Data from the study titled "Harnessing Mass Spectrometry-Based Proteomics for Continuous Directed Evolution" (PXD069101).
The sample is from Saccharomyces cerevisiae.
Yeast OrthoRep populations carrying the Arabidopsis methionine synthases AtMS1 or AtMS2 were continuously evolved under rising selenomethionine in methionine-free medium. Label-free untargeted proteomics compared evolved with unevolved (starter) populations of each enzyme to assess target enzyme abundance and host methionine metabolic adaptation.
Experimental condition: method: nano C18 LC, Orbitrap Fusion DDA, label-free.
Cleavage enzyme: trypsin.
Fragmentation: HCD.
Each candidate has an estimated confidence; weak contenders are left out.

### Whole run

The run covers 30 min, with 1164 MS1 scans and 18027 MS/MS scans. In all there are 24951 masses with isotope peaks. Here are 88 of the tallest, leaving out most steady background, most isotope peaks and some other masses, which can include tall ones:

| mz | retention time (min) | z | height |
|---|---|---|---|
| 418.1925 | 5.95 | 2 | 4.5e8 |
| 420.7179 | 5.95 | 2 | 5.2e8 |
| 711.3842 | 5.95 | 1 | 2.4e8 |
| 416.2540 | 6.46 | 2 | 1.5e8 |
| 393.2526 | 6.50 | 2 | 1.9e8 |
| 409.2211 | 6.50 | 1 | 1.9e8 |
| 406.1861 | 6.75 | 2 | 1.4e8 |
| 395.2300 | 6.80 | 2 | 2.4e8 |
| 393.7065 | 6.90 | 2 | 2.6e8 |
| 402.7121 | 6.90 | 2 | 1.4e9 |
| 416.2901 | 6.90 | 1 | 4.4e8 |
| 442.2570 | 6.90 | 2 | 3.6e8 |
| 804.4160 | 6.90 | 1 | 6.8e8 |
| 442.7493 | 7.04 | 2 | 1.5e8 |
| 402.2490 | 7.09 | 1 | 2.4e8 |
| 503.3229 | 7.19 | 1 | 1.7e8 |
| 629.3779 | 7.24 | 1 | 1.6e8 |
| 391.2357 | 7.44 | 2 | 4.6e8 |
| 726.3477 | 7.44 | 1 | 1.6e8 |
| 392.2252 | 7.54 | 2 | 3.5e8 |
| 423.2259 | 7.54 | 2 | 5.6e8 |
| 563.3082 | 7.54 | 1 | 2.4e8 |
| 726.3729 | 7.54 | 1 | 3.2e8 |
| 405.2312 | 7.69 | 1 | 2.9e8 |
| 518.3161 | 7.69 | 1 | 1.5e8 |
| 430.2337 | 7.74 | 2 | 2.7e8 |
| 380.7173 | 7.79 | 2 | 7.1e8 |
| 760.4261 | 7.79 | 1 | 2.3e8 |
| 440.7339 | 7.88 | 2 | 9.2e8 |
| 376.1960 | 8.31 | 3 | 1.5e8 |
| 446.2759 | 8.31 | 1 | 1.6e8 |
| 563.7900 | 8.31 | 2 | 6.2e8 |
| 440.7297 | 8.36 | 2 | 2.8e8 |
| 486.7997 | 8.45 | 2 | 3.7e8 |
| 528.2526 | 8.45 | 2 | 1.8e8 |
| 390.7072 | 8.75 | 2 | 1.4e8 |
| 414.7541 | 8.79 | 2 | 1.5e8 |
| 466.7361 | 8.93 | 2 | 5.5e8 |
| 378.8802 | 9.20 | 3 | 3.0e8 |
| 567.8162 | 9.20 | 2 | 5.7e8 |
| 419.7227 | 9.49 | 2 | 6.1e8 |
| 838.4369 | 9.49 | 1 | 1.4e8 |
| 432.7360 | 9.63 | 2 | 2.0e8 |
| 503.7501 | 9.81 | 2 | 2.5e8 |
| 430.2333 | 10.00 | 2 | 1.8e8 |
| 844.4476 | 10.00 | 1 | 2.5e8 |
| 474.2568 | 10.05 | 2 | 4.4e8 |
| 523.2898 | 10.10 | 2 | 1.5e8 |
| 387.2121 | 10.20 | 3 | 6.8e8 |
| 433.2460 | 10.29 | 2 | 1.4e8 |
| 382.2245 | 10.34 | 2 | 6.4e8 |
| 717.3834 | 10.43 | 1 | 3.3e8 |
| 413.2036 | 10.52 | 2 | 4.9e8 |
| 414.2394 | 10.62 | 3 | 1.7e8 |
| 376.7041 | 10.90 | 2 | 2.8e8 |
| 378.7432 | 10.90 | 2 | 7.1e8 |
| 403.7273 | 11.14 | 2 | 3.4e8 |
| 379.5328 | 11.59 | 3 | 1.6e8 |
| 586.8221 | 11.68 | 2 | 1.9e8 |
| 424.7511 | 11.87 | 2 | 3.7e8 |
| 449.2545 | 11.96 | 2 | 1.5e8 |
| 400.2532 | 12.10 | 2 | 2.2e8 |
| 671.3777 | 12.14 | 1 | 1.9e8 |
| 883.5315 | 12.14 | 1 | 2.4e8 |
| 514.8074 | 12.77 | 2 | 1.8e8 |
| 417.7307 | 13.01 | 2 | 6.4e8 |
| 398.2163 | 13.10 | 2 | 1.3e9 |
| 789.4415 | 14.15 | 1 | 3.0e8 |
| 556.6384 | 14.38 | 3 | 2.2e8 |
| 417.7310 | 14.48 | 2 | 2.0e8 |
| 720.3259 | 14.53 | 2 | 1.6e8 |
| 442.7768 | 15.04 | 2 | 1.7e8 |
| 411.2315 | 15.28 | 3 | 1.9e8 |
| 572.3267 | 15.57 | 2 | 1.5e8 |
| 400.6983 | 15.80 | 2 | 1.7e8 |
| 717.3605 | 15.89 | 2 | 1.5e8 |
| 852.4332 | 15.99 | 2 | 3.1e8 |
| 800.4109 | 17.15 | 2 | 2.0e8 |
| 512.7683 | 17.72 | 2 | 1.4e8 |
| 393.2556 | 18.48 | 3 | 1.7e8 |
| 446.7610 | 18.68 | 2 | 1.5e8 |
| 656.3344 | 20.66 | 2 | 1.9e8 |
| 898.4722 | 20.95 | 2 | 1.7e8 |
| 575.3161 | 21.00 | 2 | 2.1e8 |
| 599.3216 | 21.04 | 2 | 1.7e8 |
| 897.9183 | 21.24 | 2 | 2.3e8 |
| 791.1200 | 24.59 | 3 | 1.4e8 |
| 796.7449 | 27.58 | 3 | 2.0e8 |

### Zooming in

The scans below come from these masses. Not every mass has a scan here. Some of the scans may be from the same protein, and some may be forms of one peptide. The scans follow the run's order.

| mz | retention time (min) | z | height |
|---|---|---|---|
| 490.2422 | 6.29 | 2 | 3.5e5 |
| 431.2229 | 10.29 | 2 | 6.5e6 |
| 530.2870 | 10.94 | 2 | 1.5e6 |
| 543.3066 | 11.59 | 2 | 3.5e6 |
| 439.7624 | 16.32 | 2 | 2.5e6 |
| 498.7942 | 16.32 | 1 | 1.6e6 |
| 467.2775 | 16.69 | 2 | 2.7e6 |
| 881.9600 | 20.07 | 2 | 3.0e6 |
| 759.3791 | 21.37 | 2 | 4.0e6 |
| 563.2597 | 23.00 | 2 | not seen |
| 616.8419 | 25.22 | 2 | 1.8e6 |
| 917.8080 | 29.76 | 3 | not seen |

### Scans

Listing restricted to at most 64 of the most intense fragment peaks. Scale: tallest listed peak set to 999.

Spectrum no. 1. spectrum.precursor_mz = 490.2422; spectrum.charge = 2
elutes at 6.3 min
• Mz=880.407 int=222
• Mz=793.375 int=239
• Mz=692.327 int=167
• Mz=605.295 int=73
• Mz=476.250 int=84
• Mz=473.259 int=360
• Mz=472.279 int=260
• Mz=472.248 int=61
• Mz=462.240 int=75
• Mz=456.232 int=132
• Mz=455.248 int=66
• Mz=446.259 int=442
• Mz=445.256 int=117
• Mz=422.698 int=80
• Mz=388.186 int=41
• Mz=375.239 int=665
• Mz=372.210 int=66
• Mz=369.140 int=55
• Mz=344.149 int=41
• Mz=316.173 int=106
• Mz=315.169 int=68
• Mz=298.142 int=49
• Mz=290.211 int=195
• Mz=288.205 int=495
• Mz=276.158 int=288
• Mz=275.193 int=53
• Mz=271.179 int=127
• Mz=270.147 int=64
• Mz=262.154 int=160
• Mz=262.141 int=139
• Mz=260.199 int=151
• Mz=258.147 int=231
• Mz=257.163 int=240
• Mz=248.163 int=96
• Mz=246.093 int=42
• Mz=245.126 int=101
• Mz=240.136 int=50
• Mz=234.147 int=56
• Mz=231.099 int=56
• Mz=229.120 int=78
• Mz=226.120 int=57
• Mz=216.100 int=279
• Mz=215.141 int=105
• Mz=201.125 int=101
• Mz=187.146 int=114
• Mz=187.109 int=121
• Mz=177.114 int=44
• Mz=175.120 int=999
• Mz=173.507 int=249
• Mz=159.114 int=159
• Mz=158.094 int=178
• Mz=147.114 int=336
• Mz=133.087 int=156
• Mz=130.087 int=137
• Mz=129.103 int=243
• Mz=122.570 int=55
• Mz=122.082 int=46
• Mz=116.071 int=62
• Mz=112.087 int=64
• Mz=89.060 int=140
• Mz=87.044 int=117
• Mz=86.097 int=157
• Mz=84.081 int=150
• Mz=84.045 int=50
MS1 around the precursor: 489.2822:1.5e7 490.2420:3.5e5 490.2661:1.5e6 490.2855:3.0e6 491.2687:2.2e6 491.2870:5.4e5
Identified fragments: 84.045: E-H2O immonium | 84.081: K-NH3 immonium | 129.103: y_1-H2O | 130.087: y_1-NH3 | 147.114: y_1 | 159.114: a_2 | 187.109: b_2 | 234.147: y_2 | 270.147: b_3-H2O | 388.186: y_7-H2O++ | 476.250: y_4 | 605.295: y_5 | 692.327: y_6 | 793.375: y_7 | 880.407: y_8
Candidate: VSTSENQSK (very high, 99%)

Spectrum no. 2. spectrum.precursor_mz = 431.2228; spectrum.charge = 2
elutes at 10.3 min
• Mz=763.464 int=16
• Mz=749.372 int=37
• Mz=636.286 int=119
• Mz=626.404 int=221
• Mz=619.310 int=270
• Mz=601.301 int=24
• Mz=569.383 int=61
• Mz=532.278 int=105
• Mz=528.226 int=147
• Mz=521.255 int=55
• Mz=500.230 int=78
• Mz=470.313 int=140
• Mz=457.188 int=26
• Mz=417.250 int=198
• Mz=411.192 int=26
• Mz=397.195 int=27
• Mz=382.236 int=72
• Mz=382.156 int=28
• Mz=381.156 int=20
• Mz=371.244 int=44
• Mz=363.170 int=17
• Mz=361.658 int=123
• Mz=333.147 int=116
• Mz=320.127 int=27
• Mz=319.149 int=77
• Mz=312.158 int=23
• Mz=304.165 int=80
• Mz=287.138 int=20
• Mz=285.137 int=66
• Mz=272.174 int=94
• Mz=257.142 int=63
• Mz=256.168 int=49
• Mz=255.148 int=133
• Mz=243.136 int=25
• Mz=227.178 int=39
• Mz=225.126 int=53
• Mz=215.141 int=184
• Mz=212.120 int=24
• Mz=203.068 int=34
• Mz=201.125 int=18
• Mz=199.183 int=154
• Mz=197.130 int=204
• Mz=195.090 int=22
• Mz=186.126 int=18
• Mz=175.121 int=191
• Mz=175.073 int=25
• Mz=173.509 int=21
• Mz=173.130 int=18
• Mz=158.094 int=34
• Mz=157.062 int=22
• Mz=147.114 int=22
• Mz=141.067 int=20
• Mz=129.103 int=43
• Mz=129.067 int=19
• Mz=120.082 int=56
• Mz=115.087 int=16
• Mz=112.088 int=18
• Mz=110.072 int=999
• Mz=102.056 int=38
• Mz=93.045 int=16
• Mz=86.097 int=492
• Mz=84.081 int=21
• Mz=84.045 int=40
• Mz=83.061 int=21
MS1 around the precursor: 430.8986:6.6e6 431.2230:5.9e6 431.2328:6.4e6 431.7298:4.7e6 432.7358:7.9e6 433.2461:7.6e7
Identified fragments: 84.045: E-H2O immonium | 86.097: L/I immonium | 102.056: a_1 | 112.088: R-NH3 immonium | 158.094: y_1-NH3 | 175.121: y_1 | 215.141: a_2 | 225.126: b_2-H2O | 243.136: b_2 | 287.138: y_2-NH3 | 304.165: y_2 | 312.158: b_3-H2O | 417.250: y_3 | 532.278: y_4 | 601.301: y_5-H2O | 619.310: y_5
Candidate: ELSDLER (very high, 99%)

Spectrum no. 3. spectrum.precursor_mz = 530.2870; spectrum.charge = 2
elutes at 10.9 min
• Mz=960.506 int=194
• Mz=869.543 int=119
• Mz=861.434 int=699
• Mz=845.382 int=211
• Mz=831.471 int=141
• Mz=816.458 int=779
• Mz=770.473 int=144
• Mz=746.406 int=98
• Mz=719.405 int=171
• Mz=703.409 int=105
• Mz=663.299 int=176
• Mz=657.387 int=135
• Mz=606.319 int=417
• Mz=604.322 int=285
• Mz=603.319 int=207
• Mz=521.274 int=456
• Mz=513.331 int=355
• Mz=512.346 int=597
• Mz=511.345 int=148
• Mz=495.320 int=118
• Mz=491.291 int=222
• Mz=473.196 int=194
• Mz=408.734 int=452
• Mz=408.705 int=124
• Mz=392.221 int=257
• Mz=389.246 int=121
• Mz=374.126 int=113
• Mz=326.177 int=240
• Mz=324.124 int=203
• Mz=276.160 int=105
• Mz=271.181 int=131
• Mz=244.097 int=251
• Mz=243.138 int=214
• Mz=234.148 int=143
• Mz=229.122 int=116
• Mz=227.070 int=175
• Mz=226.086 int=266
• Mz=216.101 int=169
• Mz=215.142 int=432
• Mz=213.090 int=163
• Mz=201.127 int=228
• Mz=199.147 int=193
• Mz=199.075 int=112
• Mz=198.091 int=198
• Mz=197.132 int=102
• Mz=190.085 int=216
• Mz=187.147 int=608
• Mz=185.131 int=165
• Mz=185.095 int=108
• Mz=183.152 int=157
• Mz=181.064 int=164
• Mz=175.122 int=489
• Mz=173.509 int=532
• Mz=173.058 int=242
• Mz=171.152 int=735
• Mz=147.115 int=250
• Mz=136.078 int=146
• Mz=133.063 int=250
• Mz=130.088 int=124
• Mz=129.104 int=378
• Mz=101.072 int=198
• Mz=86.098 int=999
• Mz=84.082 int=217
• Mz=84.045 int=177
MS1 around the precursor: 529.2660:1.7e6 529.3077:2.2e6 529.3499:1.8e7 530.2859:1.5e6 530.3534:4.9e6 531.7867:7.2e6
Identified fragments: 84.045: E-H2O immonium | 84.082: K-NH3 immonium | 86.098: L/I immonium | 129.104: y_1-H2O | 130.088: y_1-NH3 | 147.115: y_1 | 171.152: a_2 | 199.147: b_2 | 276.160: y_2 | 374.126: internal DEE | 389.246: y_3 | 473.196: internal VDEE | 746.406: y_6 | 861.434: y_7 | 960.506: y_8
Candidate: VVDEEVIEK (very high, 99%)

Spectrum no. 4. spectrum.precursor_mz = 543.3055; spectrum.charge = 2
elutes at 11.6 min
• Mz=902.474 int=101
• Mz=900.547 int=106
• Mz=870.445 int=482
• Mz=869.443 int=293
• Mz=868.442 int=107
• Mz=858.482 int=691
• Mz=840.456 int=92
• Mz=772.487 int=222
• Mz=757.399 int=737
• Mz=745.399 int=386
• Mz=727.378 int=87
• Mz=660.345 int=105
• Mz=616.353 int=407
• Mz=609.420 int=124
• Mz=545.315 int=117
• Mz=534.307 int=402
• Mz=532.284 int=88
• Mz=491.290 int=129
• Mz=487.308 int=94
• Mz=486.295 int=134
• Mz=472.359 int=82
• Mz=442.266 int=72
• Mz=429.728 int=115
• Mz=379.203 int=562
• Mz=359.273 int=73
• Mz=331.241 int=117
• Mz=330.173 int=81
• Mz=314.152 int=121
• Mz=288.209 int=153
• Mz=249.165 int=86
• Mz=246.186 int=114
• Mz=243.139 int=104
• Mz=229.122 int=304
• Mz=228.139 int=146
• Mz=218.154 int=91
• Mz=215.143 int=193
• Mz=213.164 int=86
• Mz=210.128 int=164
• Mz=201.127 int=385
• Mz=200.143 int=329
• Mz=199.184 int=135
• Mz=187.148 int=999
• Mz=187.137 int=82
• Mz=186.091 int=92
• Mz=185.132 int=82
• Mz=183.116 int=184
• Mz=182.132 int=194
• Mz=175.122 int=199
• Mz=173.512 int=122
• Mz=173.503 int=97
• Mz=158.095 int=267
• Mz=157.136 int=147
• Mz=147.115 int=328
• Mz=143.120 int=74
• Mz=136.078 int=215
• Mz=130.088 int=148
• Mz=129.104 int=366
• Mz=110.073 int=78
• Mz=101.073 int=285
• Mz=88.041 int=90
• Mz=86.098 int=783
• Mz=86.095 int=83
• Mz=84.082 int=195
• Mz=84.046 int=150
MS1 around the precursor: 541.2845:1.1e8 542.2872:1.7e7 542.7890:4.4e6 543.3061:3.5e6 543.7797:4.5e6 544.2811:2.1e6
Identified fragments: 84.046: E-H2O immonium | 86.098: L/I immonium | 101.073: a_1 | 158.095: y_1-NH3 | 175.122: y_1 | 200.143: a_2 | 210.128: b_2-H2O | 228.139: b_2 | 288.209: y_2 | 534.307: parent-H2O++ | 545.315: y_4 | 616.353: y_5 | 745.399: y_6 | 858.482: y_7
Candidate: QVIEAQEIR (very high, 99%)
Probably co-isolated: NAQYHLLVK (2+), giving 147.115: y_1 | 186.091: b_2 | 246.186: y_2 | 314.152: b_3 | 359.273: y_3 | 472.359: y_4 | 609.420: y_5 | 772.487: y_6 | 840.456: b_7 | 900.547: y_7

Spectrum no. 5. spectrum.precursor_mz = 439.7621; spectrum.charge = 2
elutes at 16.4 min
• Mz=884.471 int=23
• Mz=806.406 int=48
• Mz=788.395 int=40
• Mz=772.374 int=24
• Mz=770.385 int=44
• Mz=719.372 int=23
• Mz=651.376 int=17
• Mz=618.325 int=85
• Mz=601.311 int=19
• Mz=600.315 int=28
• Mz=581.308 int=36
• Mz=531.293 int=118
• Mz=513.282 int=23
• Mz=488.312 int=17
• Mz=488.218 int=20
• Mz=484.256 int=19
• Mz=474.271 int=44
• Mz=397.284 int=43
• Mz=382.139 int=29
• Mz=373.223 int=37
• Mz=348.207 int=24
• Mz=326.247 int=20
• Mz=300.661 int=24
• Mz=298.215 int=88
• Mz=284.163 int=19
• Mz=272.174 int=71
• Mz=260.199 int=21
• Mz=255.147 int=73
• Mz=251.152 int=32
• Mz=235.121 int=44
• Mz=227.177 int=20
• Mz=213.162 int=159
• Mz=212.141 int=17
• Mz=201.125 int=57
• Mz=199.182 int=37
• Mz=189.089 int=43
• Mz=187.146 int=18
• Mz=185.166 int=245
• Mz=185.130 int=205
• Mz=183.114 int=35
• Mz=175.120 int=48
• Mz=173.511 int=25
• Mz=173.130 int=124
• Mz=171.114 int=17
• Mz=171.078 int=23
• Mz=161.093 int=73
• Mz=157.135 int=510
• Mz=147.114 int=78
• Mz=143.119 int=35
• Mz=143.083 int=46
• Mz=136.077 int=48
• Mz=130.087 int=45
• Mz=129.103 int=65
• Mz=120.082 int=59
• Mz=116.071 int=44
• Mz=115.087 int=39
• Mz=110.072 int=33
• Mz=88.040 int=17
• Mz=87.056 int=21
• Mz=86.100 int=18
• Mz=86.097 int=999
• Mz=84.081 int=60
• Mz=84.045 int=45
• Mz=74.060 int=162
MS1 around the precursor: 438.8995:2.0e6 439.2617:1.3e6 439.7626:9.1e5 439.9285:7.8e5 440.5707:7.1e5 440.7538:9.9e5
Identified fragments: none made
Candidate: not identified

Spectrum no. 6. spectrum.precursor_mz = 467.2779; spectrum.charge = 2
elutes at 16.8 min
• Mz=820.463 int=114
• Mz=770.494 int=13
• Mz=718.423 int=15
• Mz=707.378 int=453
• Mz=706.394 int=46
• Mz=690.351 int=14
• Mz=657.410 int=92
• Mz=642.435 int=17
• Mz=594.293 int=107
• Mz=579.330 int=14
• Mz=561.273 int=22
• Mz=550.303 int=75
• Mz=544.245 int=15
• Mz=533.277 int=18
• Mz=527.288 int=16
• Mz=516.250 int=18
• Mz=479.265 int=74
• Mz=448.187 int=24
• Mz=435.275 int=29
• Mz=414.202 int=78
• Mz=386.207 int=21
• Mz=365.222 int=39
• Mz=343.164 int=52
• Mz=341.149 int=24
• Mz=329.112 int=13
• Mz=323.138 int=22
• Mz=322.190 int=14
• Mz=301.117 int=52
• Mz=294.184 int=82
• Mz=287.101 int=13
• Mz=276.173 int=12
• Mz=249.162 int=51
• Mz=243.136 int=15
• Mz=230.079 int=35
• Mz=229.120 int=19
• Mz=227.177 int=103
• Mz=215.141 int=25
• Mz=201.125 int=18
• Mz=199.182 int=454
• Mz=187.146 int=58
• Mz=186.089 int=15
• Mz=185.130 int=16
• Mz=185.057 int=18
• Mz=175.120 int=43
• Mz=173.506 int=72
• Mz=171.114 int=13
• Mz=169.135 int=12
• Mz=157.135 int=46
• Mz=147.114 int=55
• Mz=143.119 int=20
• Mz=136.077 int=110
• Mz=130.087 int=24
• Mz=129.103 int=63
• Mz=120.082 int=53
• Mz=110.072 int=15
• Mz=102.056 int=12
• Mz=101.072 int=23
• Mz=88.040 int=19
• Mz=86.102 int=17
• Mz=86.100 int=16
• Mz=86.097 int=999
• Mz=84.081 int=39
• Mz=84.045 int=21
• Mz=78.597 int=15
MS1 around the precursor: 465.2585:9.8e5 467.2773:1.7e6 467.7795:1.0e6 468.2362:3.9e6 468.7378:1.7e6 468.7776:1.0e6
Identified fragments: 84.081: K-NH3 immonium | 86.097: L/I immonium | 88.040: D immonium | 120.082: F immonium | 129.103: y_1-H2O | 130.087: y_1-NH3 | 147.114: y_1 | 186.089: internal NA | 199.182: a_2 | 201.125: internal ID-CO | 227.177: b_2 | 229.120: internal ID | 276.173: y_2-H2O | 294.184: y_2 | 301.117: internal DNA | 343.164: internal IDN | 365.222: y_3 | 414.202: internal IDNA | 448.187: internal DNAF | 479.265: y_4 | 594.293: y_5 | 690.351: y_6-NH3 | 707.378: y_6 | 820.463: y_7
Candidate: IIIDNAFK (very high, 99%)
Probably co-isolated: DNGVDIFR (2+), giving 175.120: y_1 | 230.079: b_2 | 287.101: b_3 | 322.190: y_2 | 435.275: y_3 | 550.303: y_4 | 706.394: y_6

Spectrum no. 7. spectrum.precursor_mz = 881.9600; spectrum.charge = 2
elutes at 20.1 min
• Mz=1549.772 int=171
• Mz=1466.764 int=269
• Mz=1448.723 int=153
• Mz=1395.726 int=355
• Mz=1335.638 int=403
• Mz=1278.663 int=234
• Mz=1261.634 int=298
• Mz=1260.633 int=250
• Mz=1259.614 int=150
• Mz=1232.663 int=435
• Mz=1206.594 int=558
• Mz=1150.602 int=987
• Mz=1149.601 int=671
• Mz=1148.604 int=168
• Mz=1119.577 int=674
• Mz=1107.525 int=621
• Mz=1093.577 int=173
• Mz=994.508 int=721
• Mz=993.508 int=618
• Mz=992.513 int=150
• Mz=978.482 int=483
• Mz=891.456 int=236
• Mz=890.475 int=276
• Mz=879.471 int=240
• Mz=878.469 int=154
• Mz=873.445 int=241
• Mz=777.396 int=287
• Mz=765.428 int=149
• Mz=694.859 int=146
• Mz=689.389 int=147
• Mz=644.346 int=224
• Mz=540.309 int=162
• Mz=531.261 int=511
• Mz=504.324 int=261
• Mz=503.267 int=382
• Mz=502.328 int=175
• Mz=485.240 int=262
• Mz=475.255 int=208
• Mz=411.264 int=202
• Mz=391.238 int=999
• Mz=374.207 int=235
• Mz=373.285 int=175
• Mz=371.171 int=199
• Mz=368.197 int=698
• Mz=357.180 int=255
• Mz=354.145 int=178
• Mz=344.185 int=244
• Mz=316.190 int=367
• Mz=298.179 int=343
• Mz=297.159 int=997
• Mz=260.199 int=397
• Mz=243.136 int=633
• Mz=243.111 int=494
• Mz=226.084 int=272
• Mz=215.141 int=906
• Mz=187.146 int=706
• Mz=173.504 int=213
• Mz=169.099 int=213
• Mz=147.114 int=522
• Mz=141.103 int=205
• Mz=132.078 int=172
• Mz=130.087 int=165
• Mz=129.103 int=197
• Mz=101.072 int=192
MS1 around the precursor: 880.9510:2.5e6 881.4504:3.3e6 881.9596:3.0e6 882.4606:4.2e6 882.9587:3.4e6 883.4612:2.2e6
Identified fragments: 101.072: Q immonium | 129.103: y_1-H2O | 130.087: y_1-NH3 | 141.103: a_2 | 147.114: y_1 | 169.099: b_2 | 297.159: b_3 | 368.197: b_4 | 374.207: y_3-NH3 | 391.238: y_3 | 503.267: a_5 | 504.324: y_4 | 531.261: b_5 | 644.346: b_6 | 890.475: y_7 | 1119.577: y_9 | 1232.663: y_10 | 1395.726: y_11 | 1466.764: y_12
Candidate: PAQAYITQQEELPFK (very high, 99%)

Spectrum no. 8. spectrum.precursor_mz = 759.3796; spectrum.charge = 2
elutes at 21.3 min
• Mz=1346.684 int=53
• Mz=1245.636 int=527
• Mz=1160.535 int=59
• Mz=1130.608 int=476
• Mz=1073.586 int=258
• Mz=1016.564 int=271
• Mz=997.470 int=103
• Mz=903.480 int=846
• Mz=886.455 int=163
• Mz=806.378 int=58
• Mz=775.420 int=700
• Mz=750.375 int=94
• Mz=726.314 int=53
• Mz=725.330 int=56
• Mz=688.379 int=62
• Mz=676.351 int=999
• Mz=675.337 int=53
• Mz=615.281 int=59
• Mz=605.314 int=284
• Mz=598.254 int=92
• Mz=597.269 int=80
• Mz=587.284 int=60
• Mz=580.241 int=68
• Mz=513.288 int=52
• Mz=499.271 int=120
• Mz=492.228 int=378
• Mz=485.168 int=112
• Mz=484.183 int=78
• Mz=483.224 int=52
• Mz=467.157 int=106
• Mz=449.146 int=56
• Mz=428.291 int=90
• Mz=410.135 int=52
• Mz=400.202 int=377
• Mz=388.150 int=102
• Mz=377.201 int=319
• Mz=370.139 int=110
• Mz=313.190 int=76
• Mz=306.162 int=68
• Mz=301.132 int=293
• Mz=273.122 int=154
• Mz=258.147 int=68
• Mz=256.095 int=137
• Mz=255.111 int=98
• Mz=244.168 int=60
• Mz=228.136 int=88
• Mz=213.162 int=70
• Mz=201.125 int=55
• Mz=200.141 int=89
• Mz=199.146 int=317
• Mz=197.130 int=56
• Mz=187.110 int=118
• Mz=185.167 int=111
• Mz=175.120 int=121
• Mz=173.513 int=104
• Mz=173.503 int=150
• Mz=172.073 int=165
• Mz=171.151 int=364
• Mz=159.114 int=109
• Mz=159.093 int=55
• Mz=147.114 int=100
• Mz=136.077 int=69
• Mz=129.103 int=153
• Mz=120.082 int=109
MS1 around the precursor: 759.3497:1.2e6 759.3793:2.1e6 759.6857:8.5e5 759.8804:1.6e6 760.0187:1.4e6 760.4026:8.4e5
Identified fragments: 172.073: b_2 | 175.120: y_1 | 200.141: internal QV-CO | 228.136: internal QV | 255.111: b_3-H2O | 256.095: b_3-NH3 | 273.122: b_3 | 306.162: y_2 | 370.139: b_4-H2O | 377.201: y_3 | 388.150: b_4 | 484.183: b_6-H2O | 485.168: b_6-NH3 | 492.228: y_4 | 587.284: a_7 | 597.269: b_7-H2O | 598.254: b_7-NH3 | 605.314: y_5 | 615.281: b_7 | 676.351: y_6 | 725.330: b_8-H2O | 726.314: b_8-NH3 | 750.375: parent-H2O++ | 775.420: y_7 | 886.455: y_8-NH3 | 903.480: y_8 | 1016.564: y_9 | 1073.586: y_10 | 1130.608: y_11 | 1245.636: y_12 | 1346.684: y_13
Candidate: NGTDGGLQVAIDAMR (very high, 99%)

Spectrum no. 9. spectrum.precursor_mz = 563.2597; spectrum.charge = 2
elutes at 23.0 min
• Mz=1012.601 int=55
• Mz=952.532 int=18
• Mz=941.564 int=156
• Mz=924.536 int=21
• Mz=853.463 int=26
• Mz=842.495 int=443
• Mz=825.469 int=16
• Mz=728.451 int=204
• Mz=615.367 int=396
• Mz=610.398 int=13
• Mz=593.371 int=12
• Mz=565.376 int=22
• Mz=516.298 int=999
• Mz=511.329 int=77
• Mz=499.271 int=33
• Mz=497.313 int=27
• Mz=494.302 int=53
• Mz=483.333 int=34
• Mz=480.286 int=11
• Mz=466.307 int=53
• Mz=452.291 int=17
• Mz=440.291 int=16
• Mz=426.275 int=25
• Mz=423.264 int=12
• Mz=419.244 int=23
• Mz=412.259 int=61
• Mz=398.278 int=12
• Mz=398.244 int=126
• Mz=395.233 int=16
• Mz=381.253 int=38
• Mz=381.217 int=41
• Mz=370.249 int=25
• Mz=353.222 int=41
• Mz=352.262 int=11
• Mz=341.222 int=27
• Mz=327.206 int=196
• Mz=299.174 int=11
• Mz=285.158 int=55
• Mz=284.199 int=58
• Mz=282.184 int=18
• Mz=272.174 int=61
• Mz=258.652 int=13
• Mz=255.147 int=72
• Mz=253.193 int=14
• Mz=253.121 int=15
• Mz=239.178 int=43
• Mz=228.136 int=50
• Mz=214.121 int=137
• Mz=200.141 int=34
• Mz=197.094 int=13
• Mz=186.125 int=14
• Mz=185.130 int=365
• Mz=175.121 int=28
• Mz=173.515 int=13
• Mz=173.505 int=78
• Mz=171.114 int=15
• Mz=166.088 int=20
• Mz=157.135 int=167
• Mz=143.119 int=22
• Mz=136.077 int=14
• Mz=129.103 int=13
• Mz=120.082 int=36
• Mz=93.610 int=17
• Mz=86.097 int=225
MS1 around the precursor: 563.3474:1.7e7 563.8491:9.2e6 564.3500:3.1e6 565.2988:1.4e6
Identified fragments: none made
Candidate: no reliable match

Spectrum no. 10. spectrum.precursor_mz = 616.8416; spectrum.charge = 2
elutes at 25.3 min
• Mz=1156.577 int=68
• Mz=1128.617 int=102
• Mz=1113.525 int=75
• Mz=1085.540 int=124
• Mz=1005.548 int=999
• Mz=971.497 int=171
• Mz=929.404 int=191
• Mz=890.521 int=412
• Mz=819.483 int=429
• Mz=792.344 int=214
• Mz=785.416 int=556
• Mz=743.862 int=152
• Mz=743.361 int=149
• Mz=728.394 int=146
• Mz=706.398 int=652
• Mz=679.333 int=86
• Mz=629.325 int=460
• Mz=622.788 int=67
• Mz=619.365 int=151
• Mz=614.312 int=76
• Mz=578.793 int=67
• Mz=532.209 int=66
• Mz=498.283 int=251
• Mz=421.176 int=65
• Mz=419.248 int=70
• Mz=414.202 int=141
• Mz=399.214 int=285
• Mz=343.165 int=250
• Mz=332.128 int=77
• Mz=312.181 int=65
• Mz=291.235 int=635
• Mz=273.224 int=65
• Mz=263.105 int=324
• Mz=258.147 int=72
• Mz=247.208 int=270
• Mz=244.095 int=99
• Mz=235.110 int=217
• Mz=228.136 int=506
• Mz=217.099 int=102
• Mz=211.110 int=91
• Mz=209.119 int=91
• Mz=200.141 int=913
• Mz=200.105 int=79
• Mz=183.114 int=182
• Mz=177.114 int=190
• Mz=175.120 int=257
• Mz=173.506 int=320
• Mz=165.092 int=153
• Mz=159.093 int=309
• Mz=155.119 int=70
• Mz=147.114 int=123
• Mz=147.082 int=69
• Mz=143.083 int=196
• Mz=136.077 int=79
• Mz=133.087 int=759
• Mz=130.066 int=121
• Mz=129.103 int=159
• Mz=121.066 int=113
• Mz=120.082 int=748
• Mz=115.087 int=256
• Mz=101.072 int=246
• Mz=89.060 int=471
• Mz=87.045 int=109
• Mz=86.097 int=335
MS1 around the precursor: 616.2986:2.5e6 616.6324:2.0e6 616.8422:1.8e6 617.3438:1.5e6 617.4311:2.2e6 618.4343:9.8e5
Identified fragments: 86.097: L/I immonium | 175.120: y_1 | 200.141: a_2 | 211.110: b_2-NH3 | 228.136: b_2 | 343.165: b_3 | 414.202: b_4 | 419.248: y_3 | 619.365: y_5 | 706.398: y_6 | 819.483: y_7 | 890.521: y_8 | 1005.548: y_9
Candidate: NLDALSSIIMR (very high, 99%)

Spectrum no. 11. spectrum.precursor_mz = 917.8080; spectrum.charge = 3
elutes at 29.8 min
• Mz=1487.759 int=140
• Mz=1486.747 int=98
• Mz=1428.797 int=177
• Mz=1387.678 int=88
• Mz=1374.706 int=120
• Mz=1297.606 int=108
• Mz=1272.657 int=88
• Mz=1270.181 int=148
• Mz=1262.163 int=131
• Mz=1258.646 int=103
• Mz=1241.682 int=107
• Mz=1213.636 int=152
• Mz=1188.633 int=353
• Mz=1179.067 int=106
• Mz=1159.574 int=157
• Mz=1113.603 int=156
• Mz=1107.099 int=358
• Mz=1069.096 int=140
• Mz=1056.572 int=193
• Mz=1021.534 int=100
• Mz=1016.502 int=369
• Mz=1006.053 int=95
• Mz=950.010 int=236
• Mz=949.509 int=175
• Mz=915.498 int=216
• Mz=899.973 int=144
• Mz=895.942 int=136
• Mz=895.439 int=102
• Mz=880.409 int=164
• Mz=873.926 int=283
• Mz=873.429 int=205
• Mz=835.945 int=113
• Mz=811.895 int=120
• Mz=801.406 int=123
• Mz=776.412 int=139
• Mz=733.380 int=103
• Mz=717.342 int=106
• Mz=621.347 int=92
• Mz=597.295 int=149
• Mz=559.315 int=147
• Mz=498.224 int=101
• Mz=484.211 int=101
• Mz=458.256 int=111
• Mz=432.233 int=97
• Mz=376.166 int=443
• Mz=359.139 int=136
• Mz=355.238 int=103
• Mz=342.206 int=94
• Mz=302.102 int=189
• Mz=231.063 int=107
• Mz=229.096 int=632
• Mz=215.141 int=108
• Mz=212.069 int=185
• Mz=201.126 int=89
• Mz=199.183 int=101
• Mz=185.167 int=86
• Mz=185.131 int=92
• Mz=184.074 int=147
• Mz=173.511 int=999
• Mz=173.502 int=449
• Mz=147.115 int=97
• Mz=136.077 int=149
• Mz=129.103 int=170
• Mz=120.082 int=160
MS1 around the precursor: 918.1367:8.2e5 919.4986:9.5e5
Identified fragments: 120.082: F immonium | 129.103: y_1-H2O | 136.077: Y immonium | 147.115: y_1 | 212.069: b_2-NH3 | 229.096: b_2 | 342.206: internal IVE | 359.139: b_3-NH3 | 376.166: b_3 | 559.315: y_5 | 733.380: y_7 | 835.945: y_16++ | 899.973: y_17++ | 949.509: y_18++ | 950.010: y_18++ 13C | 1006.053: y_19++ | 1016.502: y_10 | 1056.572: y_20++ | 1107.099: y_21++ | 1188.633: y_22++ | 1258.646: y_12 | 1262.163: y_23++ | 1387.678: y_13 | 1486.747: y_14 | 1487.759: y_14 13C
Candidate: NNFYTTLVQAIVENKPADSSPDLSK (very high, 99%)

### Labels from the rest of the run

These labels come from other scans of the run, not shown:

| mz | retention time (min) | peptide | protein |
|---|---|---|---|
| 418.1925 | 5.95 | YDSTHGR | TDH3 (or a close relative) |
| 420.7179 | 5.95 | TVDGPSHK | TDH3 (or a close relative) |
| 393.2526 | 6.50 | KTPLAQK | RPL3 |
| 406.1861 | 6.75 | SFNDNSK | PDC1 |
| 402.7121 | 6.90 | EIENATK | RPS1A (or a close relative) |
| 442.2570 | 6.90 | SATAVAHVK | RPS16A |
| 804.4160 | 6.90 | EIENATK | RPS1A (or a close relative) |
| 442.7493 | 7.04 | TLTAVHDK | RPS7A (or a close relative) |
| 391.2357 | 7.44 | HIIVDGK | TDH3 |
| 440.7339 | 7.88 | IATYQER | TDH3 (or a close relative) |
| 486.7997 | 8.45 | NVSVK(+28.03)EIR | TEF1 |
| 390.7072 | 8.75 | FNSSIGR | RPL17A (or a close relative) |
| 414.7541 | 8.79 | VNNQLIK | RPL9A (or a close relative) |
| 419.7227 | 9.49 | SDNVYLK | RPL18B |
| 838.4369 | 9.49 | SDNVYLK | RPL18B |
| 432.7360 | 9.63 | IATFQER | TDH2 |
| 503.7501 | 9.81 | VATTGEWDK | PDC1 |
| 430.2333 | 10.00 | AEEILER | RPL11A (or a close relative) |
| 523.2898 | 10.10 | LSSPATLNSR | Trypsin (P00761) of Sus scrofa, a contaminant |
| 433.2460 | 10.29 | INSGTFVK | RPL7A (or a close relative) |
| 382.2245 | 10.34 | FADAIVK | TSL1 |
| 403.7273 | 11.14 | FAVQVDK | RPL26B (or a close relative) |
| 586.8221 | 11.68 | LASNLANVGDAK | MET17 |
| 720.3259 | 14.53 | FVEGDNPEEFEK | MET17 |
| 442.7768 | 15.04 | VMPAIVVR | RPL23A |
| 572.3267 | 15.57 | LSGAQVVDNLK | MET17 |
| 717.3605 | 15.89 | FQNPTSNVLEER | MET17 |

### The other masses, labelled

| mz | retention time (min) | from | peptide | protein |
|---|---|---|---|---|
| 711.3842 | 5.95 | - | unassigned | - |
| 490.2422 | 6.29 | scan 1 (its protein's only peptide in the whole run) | VSTSENQSK | CYB5 (rests on one peptide) |
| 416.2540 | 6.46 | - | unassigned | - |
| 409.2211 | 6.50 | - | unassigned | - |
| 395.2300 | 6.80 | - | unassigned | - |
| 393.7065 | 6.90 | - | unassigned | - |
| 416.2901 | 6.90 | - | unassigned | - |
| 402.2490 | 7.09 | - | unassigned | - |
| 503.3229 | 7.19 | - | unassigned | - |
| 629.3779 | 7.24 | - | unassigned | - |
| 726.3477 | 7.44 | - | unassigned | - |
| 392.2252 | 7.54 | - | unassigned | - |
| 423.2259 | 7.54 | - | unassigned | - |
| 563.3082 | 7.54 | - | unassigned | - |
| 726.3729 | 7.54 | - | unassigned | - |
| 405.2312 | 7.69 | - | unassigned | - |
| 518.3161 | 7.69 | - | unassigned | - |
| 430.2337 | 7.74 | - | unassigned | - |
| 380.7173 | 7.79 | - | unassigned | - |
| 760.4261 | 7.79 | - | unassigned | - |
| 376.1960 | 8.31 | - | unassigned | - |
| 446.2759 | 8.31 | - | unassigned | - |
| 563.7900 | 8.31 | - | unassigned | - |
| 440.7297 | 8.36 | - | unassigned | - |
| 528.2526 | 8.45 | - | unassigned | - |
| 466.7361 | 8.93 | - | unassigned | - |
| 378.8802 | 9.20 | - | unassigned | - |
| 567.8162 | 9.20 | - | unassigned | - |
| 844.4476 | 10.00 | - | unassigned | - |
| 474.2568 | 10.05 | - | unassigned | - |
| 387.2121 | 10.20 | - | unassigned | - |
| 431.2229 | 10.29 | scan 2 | ELSDLER | UBC4 |
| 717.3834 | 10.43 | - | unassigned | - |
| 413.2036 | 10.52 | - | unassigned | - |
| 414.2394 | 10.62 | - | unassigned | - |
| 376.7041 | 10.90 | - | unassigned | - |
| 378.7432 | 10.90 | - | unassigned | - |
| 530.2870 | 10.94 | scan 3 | VVDEEVIEK | DBP3 |
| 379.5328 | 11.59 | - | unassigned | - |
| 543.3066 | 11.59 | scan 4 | QVIEAQEIR | CDC12 |
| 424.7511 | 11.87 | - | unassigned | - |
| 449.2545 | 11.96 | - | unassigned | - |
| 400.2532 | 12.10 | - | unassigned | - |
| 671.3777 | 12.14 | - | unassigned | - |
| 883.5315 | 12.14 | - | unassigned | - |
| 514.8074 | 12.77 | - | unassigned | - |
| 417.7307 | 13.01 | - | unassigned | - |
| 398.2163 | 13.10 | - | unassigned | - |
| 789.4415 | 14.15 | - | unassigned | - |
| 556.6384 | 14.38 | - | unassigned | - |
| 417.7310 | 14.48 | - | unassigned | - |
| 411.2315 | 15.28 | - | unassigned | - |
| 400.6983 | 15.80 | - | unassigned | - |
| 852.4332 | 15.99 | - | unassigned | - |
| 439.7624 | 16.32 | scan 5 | unassigned | - |
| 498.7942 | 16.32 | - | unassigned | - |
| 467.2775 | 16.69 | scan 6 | IIIDNAFK | GLT1 |
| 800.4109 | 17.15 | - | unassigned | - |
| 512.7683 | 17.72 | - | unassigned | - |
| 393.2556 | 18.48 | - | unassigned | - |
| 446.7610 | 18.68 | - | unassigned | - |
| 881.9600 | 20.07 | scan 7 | PAQAYITQQEELPFK | ADE16 |
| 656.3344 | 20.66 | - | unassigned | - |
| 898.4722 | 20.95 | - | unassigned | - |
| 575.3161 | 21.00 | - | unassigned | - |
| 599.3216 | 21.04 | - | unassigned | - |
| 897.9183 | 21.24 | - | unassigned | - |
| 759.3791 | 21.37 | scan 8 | NGTDGGLQVAIDAMR | ARO3 |
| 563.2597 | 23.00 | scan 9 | unassigned | - |
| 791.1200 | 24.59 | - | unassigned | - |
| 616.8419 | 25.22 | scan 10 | NLDALSSIIMR | MSC7 |
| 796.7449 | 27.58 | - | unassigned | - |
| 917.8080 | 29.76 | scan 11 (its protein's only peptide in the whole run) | NNFYTTLVQAIVENKPADSSPDLSK | MNN5 (rests on one peptide) |